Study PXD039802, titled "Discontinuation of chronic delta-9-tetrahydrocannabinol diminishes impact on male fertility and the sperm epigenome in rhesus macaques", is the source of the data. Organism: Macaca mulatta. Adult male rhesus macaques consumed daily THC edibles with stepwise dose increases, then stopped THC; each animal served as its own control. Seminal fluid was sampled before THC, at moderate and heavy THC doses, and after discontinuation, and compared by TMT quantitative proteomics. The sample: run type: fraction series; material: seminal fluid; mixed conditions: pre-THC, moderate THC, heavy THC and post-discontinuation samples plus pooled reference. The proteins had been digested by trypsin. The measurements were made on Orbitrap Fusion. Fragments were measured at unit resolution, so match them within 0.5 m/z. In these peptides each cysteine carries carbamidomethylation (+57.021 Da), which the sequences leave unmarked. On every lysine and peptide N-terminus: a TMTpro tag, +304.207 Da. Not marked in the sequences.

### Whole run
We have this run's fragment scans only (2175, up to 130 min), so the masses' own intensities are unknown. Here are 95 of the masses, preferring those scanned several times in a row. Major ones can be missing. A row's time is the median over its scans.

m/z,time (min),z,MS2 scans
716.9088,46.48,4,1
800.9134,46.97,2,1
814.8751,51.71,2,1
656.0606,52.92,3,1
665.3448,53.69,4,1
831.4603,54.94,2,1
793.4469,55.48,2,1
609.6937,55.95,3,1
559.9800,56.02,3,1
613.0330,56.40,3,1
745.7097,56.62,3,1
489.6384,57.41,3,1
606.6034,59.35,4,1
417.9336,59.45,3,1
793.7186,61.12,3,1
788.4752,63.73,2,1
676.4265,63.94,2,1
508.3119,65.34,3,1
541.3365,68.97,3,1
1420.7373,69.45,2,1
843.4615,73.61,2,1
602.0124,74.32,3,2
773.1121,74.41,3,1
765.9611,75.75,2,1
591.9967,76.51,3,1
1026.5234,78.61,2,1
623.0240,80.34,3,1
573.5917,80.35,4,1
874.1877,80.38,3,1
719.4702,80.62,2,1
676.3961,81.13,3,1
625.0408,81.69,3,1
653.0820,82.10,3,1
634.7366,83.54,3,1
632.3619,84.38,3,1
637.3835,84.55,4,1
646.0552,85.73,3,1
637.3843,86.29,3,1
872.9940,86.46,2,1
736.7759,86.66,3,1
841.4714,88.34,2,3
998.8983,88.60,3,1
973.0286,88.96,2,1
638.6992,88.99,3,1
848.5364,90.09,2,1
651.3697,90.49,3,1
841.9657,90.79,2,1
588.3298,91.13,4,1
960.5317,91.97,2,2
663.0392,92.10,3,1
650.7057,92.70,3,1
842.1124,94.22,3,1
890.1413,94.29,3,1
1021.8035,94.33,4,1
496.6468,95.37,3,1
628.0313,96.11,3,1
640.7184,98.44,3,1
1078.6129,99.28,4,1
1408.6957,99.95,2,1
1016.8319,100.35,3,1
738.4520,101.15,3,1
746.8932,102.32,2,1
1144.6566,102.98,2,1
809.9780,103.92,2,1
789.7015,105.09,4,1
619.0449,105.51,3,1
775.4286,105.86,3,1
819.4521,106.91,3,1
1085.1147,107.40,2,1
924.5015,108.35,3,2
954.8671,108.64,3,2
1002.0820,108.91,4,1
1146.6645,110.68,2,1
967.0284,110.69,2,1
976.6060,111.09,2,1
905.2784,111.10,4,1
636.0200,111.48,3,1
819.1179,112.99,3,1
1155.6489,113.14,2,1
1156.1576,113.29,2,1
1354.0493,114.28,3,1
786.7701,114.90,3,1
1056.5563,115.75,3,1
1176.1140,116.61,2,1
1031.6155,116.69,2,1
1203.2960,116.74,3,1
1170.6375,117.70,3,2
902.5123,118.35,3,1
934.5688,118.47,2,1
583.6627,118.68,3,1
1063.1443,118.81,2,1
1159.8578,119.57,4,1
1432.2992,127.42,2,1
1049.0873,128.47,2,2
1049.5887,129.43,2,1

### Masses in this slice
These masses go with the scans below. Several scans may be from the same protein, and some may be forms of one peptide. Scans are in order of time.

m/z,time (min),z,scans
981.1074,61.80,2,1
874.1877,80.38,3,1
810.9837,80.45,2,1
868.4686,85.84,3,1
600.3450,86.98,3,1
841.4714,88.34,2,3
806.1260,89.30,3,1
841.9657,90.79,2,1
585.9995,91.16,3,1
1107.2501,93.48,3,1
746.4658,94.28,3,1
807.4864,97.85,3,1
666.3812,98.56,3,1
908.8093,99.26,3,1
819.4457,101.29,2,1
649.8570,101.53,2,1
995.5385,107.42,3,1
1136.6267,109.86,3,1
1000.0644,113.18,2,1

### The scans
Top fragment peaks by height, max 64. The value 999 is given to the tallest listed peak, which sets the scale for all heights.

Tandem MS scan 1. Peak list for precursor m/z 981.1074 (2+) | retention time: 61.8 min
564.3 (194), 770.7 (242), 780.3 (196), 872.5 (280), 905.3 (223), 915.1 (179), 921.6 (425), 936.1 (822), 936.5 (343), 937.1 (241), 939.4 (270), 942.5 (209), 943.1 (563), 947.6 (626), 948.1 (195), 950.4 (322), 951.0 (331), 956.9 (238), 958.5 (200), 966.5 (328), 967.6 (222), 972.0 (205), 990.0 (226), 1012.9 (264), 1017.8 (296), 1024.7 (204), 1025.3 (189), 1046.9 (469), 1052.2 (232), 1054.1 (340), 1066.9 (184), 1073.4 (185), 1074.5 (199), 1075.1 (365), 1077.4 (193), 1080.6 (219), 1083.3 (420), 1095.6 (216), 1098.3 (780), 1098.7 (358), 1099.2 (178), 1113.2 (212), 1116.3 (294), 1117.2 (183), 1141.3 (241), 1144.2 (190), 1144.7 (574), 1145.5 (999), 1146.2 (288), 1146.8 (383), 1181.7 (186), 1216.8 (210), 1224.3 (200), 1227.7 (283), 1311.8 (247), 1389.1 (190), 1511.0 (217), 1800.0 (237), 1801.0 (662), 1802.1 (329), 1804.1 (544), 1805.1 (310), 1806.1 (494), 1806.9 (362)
Marked peaks: y2 +LK at 564.3, y4 +SE at 780.3, b4 at 1080.6, b5 +T at 1181.7, b8 +SEL at 1511.0, parent-H2O^2+ at 972.0
ID: TKELTSELK (very likely)
Protein: Lipocalin 2 (LCN2, H9H4D4)

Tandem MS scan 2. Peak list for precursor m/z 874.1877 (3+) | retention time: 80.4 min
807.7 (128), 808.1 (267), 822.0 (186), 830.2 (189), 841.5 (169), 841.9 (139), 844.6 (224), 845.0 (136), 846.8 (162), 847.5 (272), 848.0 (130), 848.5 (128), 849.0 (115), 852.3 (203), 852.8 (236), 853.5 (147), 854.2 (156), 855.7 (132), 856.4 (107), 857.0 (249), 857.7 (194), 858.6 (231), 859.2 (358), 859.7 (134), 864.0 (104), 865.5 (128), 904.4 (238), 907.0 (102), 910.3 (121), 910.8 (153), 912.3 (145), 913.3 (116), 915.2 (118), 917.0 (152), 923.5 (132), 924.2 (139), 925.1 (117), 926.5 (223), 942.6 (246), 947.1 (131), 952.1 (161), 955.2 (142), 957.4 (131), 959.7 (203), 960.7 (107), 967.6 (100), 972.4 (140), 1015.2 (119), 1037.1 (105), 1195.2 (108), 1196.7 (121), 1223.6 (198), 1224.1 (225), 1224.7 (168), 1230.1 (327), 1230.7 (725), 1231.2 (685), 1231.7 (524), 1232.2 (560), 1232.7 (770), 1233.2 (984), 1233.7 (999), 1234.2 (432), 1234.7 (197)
Marked peaks: b3 +TKE at 967.6, y7 or b13^2+ at 1223.6
ID: TKELTSELKENFIR (very likely)
Protein: Lipocalin 2 (LCN2, H9H4D4)

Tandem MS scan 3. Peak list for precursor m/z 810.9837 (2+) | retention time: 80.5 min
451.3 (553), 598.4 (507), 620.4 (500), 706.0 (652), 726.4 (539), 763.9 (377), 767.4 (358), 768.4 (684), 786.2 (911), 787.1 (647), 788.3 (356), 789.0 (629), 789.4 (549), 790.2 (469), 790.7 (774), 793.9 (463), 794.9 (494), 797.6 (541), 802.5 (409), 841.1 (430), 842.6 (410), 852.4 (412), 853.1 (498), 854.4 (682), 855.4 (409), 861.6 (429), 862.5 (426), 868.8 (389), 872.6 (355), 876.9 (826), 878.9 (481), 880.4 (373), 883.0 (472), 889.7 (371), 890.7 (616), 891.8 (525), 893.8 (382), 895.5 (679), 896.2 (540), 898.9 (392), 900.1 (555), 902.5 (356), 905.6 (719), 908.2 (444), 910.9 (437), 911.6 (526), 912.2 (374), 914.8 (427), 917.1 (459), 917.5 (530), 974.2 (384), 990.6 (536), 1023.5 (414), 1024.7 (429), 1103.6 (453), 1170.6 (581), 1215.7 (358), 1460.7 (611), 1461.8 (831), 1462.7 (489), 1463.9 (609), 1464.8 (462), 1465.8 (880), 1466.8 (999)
Marked peaks: y1 +K at 451.3, y2 +F at 598.4, y3 +Q at 726.4, y4 +Q at 854.4, y7 +ITF at 1215.7, b3 +TIT at 620.4, b4 +F at 767.4, b5 +Q at 895.5, b6 +Q at 1023.5, b7 +F at 1170.6, y4 isotope at 855.4
ID: TITFQQFK (very likely)
Protein: Tubulin polymerization promoting protein family member 2 (TPPP2, F7GL65)

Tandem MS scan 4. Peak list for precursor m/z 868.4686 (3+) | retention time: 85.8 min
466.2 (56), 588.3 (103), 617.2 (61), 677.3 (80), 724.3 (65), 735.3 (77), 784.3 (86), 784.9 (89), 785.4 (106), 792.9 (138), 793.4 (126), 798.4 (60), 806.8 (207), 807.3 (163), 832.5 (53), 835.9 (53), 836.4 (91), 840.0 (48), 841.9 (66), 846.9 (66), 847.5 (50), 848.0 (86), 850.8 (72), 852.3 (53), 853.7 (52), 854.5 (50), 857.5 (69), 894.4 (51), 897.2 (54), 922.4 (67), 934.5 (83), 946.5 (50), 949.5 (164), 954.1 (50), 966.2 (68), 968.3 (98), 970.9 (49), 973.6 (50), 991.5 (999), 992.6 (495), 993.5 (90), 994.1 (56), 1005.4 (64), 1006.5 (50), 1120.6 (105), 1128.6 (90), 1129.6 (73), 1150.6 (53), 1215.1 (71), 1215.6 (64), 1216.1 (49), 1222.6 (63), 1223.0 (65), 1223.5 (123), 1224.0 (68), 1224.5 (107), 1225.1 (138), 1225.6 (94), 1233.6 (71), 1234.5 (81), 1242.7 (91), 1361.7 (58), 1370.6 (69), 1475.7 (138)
Marked peaks: y6 at 724.3, y8 +GL at 894.4, y9 +P at 991.5, y10 +H at 1128.6, y11 +N at 1242.7, y12 +Q at 1370.6, b3 +PGE at 588.3, b4 +F at 735.3, b5 +T at 836.4, b6 +L at 949.5, b8 +GN at 1120.6, b9 +I at 1233.6, b10 +Q at 1361.7, b11 +N at 1475.7, b12^2+ +H at 806.8, b20^2+ at 1215.1, y9-H2O at 973.6, y12-NH3^2+ or y12-H2O^2+ at 677.3, y9 isotope at 992.6, y10 isotope at 1129.6
ID: PGEFTLGNIQNHPGLTSYVVR (near certain)
Protein: Lipocalin 2 (LCN2, H9H4D4)

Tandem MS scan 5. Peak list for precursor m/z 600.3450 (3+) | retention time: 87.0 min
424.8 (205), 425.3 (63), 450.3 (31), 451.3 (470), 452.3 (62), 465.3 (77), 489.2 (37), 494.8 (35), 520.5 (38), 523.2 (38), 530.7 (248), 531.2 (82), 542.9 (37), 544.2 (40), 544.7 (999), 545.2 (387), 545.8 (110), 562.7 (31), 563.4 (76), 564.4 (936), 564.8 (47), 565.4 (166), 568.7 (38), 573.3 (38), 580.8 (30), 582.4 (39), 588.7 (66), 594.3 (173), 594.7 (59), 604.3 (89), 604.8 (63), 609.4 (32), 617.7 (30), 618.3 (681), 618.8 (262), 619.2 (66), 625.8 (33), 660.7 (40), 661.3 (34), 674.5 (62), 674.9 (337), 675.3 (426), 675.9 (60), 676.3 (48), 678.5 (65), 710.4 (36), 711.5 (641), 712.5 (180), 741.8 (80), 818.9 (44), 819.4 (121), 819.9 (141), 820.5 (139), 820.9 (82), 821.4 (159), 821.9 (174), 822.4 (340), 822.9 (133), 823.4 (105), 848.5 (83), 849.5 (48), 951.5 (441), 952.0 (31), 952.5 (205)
Marked peaks: y1 +K at 451.3, y2 +L at 564.4, y3 +F at 711.5, y4 +H at 848.5, y4^2+ at 424.8, b1 +C at 465.3, b3 +PL at 675.3, b4 +F at 822.4, b5 +E at 951.5, b6^2+ +H at 544.7, b7^2+ +F at 618.3, b8^2+ +L at 674.9, parent-H2O^3+ at 594.3, y1 isotope at 452.3, y3 isotope at 712.5, y4 isotope at 849.5
ID: CPLFEHFLK (near certain)
Protein: Interleukin-1 receptor accessory protein (IL1RAP, P59822)

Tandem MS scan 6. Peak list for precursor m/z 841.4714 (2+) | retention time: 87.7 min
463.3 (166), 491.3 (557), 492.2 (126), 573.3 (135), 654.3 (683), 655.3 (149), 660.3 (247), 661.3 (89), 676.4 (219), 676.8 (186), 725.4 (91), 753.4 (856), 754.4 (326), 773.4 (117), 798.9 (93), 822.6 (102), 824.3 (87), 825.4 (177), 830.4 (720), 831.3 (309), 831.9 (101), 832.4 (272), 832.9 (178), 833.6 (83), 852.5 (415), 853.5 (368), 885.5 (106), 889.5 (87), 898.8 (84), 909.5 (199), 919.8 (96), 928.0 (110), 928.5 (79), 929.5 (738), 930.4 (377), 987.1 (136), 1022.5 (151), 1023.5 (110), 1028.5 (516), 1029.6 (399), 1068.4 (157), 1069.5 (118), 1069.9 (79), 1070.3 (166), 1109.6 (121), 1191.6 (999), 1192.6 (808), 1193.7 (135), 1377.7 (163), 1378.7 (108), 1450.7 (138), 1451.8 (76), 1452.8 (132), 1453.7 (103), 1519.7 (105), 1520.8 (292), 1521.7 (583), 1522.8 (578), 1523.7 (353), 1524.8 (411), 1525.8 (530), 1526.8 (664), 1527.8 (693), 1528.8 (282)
Marked peaks: y6 at 573.3, y7 +S at 660.3, y8 +L at 773.4, y9 +G at 830.4, y10 +V at 929.5, y11 +V at 1028.5, y12 +Y at 1191.6, b1 +W at 491.3, b2 +Y at 654.3, b3 +V at 753.4, b4 +V at 852.5, b5 +G at 909.5, b6 +L at 1022.5, b7 +S at 1109.6, b11 at 1450.7, a1 at 463.3, a3 at 725.4, b1 isotope at 492.2, b2 isotope at 655.3, y7 isotope at 661.3, b3 isotope at 754.4, y9 isotope at 831.3, y10 isotope at 930.4, b6 isotope at 1023.5, y11 isotope at 1029.6, y12 isotope at 1192.6, b11 isotope at 1451.8
ID: WYVVGLSGNAVGR (near certain)
Protein: Lipocalin 2 (LCN2, H9H4D4)

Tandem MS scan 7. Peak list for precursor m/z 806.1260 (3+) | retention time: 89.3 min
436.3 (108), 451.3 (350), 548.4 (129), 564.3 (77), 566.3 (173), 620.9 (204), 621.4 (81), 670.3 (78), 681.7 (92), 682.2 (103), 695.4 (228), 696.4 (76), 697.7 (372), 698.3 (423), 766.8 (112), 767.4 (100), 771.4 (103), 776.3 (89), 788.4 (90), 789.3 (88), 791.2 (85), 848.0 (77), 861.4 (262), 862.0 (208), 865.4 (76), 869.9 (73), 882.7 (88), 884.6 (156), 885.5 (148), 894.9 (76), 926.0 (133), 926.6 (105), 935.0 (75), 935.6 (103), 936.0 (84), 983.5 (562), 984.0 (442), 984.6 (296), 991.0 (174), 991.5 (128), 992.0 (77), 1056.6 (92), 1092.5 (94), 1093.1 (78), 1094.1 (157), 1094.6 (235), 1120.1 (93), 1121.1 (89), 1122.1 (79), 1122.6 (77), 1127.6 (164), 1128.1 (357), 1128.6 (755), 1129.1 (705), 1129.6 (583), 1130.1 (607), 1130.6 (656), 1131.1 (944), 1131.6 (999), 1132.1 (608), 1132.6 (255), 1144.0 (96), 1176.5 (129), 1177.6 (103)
Marked peaks: y1 +K at 451.3, y2 +D at 566.3, y3 +E at 695.4, y4 +K at 1127.6, y4^2+ at 564.3, y5^2+ +L at 620.9, y7^2+ +YE at 766.8, y11^2+ at 991.0, b1 +M at 436.3, b3 +YA at 670.3, b4 +T at 771.4, b5 +I at 884.6, b7 +YE at 1176.5, b9^2+ +LK at 861.4, b10^2+ +E at 926.0, b11^2+ +D at 983.5, y3 isotope at 696.4, b7 isotope at 1177.6
ID: MYATIYELKEDK (near certain)
Protein: Lipocalin 2 (LCN2, H9H4D4)

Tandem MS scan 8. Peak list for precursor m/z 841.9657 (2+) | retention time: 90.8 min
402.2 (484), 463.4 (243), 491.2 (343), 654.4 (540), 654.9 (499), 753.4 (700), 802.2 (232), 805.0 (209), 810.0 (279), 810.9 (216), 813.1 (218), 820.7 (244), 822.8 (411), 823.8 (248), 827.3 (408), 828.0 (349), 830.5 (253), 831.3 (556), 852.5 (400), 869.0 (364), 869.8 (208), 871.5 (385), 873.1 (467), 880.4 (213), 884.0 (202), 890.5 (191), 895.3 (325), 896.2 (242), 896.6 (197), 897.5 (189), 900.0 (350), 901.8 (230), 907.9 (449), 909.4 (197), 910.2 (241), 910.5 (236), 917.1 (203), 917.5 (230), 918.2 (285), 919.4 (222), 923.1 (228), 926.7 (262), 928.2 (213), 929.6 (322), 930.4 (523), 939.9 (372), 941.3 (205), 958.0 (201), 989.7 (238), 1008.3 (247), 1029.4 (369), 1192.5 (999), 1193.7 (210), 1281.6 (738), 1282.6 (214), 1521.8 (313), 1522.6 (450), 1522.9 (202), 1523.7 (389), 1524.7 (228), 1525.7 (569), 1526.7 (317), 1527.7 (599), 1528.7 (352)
Compared with scan 6, this peptide measures about 0.99 Da heavier. Recurring here: scan 6's b1, b2, b3, b4 and b5.
Marked peaks: y4 at 402.2, y9 at 831.3, y10 +V at 930.4, y11 +V at 1029.4, y12 +Y at 1192.5, b1 +W at 491.2, b2 +Y at 654.4, b3 +V at 753.4, b4 +V at 852.5, b5 +G at 909.4, b9 at 1281.6, a1 at 463.4, y12 isotope at 1193.7, b9 isotope at 1282.6
ID: WYVVGLSGN(+0.98)AVGR (near certain)
Protein: Lipocalin 2 (LCN2, H9H4D4)

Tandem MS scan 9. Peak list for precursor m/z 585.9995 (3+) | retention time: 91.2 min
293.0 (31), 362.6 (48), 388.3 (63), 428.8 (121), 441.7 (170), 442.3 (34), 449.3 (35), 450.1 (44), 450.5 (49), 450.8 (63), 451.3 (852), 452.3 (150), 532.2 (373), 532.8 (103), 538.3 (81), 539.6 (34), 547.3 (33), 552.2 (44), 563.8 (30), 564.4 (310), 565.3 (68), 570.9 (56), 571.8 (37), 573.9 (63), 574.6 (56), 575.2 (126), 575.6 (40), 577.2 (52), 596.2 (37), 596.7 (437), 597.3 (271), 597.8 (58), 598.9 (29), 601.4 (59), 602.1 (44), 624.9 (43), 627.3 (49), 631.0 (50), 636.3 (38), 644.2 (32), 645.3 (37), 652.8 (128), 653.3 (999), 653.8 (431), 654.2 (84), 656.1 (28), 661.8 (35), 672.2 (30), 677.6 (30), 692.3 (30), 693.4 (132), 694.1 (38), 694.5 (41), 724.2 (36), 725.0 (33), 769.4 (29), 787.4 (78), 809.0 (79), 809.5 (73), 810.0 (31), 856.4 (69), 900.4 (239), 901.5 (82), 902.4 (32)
Marked peaks: y1 +K at 451.3, y2 +L at 564.4, y3 +E at 693.4, y4 +Y at 856.4, y4^2+ at 428.8, y8^2+ at 652.8, b4 at 787.4, b5 +I at 900.4, b6^2+ +Y at 532.2, b7^2+ +E at 596.7, b8^2+ +L at 653.8, y2-NH3 at 547.3, b4-H2O at 769.4, b5-H2O^2+ at 441.7, y2 isotope at 565.3, b5 isotope at 901.5
ID: M(+15.99)YATIYELK (near certain)
Protein: Lipocalin 2 (LCN2, H9H4D4)

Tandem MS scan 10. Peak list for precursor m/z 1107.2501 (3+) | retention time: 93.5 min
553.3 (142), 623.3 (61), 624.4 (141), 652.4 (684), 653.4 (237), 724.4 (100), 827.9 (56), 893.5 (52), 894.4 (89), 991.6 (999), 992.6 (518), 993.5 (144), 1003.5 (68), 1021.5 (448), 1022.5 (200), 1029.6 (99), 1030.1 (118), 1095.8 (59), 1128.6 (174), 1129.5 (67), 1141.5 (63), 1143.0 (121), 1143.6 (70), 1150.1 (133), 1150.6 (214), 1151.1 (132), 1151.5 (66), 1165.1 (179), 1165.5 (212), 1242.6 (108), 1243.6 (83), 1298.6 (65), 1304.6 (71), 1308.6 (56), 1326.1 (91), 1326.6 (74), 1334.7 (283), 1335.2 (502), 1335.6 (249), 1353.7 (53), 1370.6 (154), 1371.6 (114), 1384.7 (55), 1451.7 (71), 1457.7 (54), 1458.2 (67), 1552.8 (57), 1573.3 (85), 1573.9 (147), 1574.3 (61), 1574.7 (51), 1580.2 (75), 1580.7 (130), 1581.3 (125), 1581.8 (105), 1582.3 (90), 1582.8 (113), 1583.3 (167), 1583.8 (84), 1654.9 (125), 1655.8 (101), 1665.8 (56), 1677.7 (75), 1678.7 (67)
Relative to scan 4, the neutral mass is about 716.34 Da heavier. Shared peaks include that scan's y6, y8, y9, y10, y11 and y12. Shifted by that mass, divided by the ion's charge: that scan's b3 to 1304.6 (b10 here), b4 to 1451.7 (b11 here), b5 to 1552.8 (b12 here), b6 to 1665.8 (b13 here), b20^2+ to 1573.3 (b27^2+ here).
Marked peaks: y5 at 623.3, y6 +T at 724.4, y8 +GL at 894.4, y9 +P at 991.6, y10 +H at 1128.6, y11 +N at 1242.6, y12 +Q at 1370.6, y15 +GNI at 1654.9, y15^2+ at 827.9, y21^2+ at 1150.6, y25^2+ at 1335.2, y27^2+ +FV at 1458.2, b2 +TF at 553.3, b3 +V at 652.4, b6 +PGS at 893.5, b7 +Q at 1021.5, b10 +PGE at 1304.6, b11 +F at 1451.7, b12 +T at 1552.8, b13 +L at 1665.8, b19^2+ at 1165.5, b22^2+ +PGL at 1298.6, b27^2+ at 1573.3, y12-NH3 at 1353.7, b7-H2O at 1003.5, a3 at 624.4, b3 isotope at 653.4, y9 isotope at 992.6, b7 isotope at 1022.5, y10 isotope at 1129.5, y11 isotope at 1243.6, y12 isotope at 1371.6, y15 isotope at 1655.8
ID: TFVPGSQPGEFTLGNIQNHPGLTSYVVR (near certain)
Protein: Lipocalin 2 (LCN2, H9H4D4)

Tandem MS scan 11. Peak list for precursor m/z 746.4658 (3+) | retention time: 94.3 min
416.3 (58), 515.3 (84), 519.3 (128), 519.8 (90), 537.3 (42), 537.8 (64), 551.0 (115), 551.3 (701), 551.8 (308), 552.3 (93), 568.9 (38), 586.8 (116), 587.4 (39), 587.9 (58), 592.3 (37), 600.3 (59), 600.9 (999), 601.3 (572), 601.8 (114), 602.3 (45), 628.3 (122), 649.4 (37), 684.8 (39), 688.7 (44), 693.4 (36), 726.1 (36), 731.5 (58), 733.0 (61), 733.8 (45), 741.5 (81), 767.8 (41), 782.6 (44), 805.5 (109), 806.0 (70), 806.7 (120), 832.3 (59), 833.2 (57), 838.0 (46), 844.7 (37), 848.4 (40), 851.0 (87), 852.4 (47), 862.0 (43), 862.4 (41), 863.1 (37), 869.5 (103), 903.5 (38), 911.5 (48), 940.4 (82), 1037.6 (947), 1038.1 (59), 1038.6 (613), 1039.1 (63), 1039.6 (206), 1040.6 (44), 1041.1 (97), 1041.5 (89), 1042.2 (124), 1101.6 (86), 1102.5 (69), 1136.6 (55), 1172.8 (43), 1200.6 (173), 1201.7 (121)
Marked peaks: y5 at 515.3, y6 +L at 628.3, y7 +L at 741.5, y8 +Q at 869.5, y9 +A at 940.4, y10 +P at 1037.6, y10^2+ at 519.3, y11 +V at 1136.6, y11^2+ at 568.9, y17^2+ at 832.3, b8 at 1101.6, b8^2+ at 551.3, b9 +V at 1200.6, b9^2+ at 600.9, b10^2+ +P at 649.4, b11^2+ +A at 684.8, b13^2+ +QL at 805.5, b14^2+ +L at 862.0, b15^2+ +V at 911.5, b8 isotope at 1102.5, b9 isotope at 1201.7
ID: RLTVGAAQVPAQLLVGALR (near certain)
Protein: Monocyte differentiation antigen CD14 (EGK_16922, G7MUY7)

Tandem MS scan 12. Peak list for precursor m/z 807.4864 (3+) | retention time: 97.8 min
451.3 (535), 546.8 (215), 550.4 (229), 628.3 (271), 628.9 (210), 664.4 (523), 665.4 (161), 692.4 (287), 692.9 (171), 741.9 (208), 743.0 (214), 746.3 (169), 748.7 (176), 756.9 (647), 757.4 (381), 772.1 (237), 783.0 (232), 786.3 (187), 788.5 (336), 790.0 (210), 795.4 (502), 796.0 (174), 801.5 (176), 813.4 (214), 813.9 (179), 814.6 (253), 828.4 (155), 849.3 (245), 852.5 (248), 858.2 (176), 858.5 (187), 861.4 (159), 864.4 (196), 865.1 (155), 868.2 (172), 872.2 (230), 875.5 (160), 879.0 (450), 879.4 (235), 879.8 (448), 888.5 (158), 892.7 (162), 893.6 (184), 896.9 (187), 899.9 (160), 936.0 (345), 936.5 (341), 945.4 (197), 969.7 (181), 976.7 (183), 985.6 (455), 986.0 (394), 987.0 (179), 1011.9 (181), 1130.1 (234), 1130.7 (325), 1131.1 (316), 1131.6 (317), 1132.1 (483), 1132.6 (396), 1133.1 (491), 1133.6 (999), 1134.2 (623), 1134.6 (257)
Marked peaks: y1 +K at 451.3, y2 +V at 550.4, y3 +N at 664.4, y4 +M at 795.4, b4^2+ at 546.8, b5^2+ +Y at 628.3, b6^2+ +Q at 692.4, b7^2+ +E at 756.9, b8^2+ +L at 813.4, b9^2+ +M at 879.0, b10^2+ +N at 936.0, b11^2+ +V at 985.6, parent-H2O^3+ at 801.5, y3 isotope at 665.4
ID: LLKEYQELMNVK (near certain)
Protein: Cytokeratin-6A (EGK_03678, G7N721)

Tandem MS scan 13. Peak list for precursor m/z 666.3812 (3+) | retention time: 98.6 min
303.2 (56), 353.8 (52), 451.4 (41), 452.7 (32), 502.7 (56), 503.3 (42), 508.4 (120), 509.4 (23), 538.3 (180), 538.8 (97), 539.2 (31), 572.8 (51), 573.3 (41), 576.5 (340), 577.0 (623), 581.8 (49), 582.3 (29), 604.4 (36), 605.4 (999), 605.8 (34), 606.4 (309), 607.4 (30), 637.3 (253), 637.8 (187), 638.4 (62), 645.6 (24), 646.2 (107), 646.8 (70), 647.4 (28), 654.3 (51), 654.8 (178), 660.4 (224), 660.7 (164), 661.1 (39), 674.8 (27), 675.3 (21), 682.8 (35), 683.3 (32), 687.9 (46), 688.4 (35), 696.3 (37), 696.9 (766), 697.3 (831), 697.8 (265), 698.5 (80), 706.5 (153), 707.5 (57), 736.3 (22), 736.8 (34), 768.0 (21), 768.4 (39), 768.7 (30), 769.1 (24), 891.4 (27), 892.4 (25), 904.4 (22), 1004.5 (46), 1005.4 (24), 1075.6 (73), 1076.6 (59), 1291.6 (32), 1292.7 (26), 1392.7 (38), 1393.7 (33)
Marked peaks: y1 +K at 451.4, y2 +G at 508.4, y3 +P at 605.4, y4 +T at 706.5, b4 at 891.4, b5 +I at 1004.5, b6 +A at 1075.6, b6^2+ at 538.3, b7^2+ +S at 581.8, b8 +E at 1291.6, b8^2+ at 646.2, b9 +T at 1392.7, b9^2+ at 697.3, b8-H2O^2+ at 637.3, parent-H2O^3+ at 660.4, y2 isotope at 509.4, y4 isotope at 707.5, b5 isotope at 1005.4, b6 isotope at 1076.6, b8 isotope at 1292.7, b9 isotope at 1393.7
ID: FYYLIASETPGK (near certain)
Protein: Serpin family A member 4 (SERPINA4, A0A5F7ZU91)

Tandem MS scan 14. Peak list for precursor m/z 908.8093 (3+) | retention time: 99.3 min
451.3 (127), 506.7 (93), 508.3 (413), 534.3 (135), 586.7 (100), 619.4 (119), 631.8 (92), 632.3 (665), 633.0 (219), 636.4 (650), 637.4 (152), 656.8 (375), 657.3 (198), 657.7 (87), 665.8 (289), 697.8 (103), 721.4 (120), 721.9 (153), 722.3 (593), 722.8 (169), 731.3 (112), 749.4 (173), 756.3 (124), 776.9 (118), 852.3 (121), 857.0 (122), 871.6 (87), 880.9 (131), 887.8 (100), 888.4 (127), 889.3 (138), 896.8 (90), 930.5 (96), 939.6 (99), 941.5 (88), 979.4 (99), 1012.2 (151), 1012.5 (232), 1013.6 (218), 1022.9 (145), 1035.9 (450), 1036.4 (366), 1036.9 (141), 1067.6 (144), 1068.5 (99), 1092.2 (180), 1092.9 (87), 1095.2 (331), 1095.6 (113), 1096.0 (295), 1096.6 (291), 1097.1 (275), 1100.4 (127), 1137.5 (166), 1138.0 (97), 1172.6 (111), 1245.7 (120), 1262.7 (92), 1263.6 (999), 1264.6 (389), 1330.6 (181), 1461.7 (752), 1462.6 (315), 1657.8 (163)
Marked peaks: y1 +K at 451.3, y2 +G at 508.3, y3 +Q at 636.4, y4 +I at 749.4, y7 +CGT at 1067.6, y7^2+ at 534.3, y9 +PV at 1263.6, y9^2+ at 632.3, y10^2+ +M at 697.8, y12^2+ +GT at 776.9, y13^2+ +C at 857.0, b6 at 1012.5, b7 +C at 1172.6, b9 +GT at 1330.6, b9^2+ at 665.8, b10 +M at 1461.7, b10^2+ at 731.3, b12 +PV at 1657.8, b18^2+ at 1137.5, y3-NH3 at 619.4, y9-H2O at 1245.7, b9-H2O^2+ at 656.8, b10-H2O^2+ at 722.3, b15-H2O^2+ at 979.4, b16-H2O^2+ at 1035.9, y3 isotope at 637.4, y7 isotope at 1068.5, y9 isotope at 1264.6, b10 isotope at 1462.6
ID: TFVFNVCGTMPVCGTIQGK (near certain)
Protein: Cation-independent mannose-6-phosphate receptor (IGF2R, F6RDI1)

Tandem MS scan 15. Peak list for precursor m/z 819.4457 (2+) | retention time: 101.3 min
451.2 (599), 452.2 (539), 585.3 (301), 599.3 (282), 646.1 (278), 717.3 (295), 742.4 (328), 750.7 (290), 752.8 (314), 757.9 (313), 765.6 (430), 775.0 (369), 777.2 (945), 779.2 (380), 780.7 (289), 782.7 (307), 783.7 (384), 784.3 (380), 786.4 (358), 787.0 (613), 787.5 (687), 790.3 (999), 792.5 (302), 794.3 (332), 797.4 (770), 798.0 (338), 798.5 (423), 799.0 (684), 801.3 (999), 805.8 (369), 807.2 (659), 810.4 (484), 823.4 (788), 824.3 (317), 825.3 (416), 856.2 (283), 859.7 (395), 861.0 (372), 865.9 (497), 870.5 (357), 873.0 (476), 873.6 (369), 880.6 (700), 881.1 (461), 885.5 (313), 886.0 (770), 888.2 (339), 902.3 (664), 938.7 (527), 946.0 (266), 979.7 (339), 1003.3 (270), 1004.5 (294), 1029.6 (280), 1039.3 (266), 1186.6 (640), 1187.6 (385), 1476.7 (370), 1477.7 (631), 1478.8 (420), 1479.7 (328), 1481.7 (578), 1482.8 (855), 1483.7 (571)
Marked peaks: y3 +IYR at 451.2, y7 at 823.4, y10 +FTD at 1186.6, b2 +FF at 599.3, b6 at 1029.6, b4-H2O at 797.4, parent-H2O^2+ at 810.4, y7 isotope at 824.3
ID: FFTDLTTGIYR (near certain)
Protein: Peptidase M20 domain containing 1 (PM20D1, A0A5F7ZJ41)

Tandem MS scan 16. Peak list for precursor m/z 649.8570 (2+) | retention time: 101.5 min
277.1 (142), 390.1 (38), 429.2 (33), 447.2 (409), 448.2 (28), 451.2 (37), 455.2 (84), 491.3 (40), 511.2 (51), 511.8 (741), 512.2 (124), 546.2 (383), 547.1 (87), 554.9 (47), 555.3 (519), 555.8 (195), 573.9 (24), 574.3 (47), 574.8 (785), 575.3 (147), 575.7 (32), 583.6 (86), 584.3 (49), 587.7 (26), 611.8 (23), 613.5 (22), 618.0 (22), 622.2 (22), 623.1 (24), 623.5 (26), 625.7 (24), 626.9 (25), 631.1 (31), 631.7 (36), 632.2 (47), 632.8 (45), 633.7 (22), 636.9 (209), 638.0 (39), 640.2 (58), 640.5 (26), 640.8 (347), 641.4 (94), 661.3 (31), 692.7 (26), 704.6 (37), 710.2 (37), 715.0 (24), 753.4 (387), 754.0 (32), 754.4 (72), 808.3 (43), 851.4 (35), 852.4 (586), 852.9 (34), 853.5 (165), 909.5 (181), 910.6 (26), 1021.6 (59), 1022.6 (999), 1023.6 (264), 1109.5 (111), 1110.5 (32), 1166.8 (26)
Compared with scan 6, this peptide measures about 383.23 Da lighter. Recurring here: scan 6's b1, b3, b4, b5, b6 and b7. Shifted by that mass: that scan's y7 to 277.1 (y3 here), y8 to 390.1 (y4 here), y9 to 447.2 (y5 here), y10 to 546.2 (y6 here).
Marked peaks: y3 +SGN at 277.1, y4 +L at 390.1, y5 +G at 447.2, y6 +V at 546.2, b1 +W at 491.3, b3 +YV at 753.4, b4 +V at 852.4, b5 +G at 909.5, b6 +L at 1022.6, b7 +S at 1109.5, y5-H2O at 429.2, parent-H2O^2+ at 640.8, y5 isotope at 448.2, y6 isotope at 547.1, b5 isotope at 910.6, b6 isotope at 1023.6, b7 isotope at 1110.5
ID: WYVVGLSGN (near certain)
Protein: Lipocalin 2 (LCN2, H9H4D4)

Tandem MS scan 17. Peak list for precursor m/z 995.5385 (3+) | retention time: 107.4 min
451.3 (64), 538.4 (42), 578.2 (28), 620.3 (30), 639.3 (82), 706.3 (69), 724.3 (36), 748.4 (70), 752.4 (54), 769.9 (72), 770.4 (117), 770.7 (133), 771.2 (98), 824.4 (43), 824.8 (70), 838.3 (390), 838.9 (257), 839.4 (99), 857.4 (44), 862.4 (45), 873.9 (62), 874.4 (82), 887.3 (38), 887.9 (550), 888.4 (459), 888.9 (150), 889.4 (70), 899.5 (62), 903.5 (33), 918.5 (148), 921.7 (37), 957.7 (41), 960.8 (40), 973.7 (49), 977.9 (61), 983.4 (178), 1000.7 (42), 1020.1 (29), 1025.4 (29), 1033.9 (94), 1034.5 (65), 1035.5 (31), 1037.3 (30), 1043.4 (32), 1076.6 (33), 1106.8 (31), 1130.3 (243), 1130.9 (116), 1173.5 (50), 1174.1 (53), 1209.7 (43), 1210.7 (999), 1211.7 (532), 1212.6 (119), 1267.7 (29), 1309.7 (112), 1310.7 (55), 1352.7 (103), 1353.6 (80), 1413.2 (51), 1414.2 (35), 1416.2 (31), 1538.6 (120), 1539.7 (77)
Marked peaks: y1 +K at 451.3, y2 +S at 538.4, y3 +T at 639.3, y4 +I at 752.4, y5 +F at 899.5, y6 +T at 1000.7, y8 +PL at 1210.7, y9 +V at 1309.7, y15^2+ at 1033.9, b3 +GSE at 578.2, b5 +GA at 706.3, b7 +PD at 918.5, b9 +TG at 1076.6, b11 +YL at 1352.7, b12 +W at 1538.6, b12^2+ at 769.9, b13^2+ +H at 838.3, b14^2+ +V at 887.9, b19^2+ at 1173.5, b21^2+ +TS at 1267.7, y14^2+ or y6-NH3 at 983.4, y8 isotope at 1211.7, y9 isotope at 1310.7, b11 isotope at 1353.6, b12 isotope at 1539.7
ID: GSEGAPDTGYLWHVPLTFITSK (near certain)
Protein: Aminopeptidase (ERAP1, A0A1D5Q8U0)

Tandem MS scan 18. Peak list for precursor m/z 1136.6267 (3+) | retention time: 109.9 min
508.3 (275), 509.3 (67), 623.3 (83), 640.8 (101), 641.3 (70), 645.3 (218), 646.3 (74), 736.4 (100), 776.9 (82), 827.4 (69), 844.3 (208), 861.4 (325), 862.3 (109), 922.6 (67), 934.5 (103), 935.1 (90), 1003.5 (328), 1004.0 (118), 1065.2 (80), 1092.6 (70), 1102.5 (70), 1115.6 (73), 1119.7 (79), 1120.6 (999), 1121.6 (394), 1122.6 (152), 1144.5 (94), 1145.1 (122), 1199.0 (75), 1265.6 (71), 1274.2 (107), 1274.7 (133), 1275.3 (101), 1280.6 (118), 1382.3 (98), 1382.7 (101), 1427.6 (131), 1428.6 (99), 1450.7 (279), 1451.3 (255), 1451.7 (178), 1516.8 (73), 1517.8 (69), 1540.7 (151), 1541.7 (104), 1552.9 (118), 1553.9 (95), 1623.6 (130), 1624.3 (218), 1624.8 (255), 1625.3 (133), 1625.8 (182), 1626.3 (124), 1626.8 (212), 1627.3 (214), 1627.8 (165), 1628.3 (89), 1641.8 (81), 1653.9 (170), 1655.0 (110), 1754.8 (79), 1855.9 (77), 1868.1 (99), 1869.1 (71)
Marked peaks: y2 +GK at 508.3, b6 at 934.5, b16^2+ at 1120.6, b19^2+ +KNL at 1450.7, y2 isotope at 509.3
ID: GCPEDAAVCAVDKNGSKNLGK selected as M+1 (long shot)
Protein: Cation-independent mannose-6-phosphate receptor (IGF2R, F6RDI1), if the peptide is right

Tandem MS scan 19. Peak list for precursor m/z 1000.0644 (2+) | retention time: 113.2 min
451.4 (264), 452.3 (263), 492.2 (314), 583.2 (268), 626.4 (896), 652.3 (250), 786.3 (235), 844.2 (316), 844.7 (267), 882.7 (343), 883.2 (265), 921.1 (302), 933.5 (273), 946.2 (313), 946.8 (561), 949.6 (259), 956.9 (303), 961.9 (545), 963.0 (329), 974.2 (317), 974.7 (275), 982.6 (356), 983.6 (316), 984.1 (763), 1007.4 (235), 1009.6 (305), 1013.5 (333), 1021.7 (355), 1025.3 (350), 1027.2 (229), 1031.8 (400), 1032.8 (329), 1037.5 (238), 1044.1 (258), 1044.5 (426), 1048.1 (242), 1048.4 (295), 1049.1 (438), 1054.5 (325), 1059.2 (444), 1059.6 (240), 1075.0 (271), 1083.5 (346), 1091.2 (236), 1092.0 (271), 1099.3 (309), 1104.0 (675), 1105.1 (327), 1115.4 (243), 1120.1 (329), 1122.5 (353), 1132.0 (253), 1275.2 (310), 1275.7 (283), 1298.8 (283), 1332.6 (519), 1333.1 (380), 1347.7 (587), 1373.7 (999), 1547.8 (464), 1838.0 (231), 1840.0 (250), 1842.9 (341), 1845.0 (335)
Marked peaks: y5 at 626.4, y12 at 1347.7, y14 +SI at 1547.8, b3 +FSI at 652.3, b10 at 1373.7
ID: FSISGSYVLDQILPR (very likely)
Protein: Serpin family A member 4 (SERPINA4, A0A5F7ZU91)

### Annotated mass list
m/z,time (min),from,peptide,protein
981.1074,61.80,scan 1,TKELTSELK,LCN2
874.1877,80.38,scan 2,TKELTSELKENFIR,LCN2
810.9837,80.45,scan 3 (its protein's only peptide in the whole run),TITFQQFK,TPPP2 (rests on one peptide)
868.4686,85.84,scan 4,PGEFTLGNIQNHPGLTSYVVR,LCN2
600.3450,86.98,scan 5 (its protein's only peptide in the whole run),CPLFEHFLK,IL1RAP (rests on one peptide)
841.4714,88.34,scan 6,WYVVGLSGNAVGR,LCN2
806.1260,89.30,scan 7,MYATIYELKEDK,LCN2
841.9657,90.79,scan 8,WYVVGLSGN(+0.98)AVGR,LCN2
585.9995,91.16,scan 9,M(+15.99)YATIYELK,LCN2
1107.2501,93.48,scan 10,TFVPGSQPGEFTLGNIQNHPGLTSYVVR,LCN2
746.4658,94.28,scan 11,RLTVGAAQVPAQLLVGALR,Monocyte differentiation antigen CD14 (G7MUY7)
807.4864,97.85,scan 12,LLKEYQELMNVK,Cytokeratin-6A (G7N721)
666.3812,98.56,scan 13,FYYLIASETPGK,SERPINA4
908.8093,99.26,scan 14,TFVFNVCGTMPVCGTIQGK,IGF2R
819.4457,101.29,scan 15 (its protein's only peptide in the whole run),FFTDLTTGIYR,PM20D1 (rests on one peptide)
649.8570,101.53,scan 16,WYVVGLSGN,LCN2
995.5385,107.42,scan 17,GSEGAPDTGYLWHVPLTFITSK,ERAP1
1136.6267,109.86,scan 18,GCPEDAAVCAVDKNGSKNLGK selected as M+1 (only a guess),"IGF2R, if the peptide is right"
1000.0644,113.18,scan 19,FSISGSYVLDQILPR,SERPINA4

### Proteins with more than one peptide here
- Scans 1, 2, 4, 6, 7, 8, 9, 10 and 16: 8 peptides of Lipocalin 2 (LCN2, H9H4D4). These scans cover residues 90-102, 110-121, 141-168 and 200-213 of its 237 residues.
- Scans 13 and 19: 2 peptides of Serpin family A member 4 (SERPINA4, A0A5F7ZU91). These scans cover residues 62-73 and 321-335 of its 427 residues.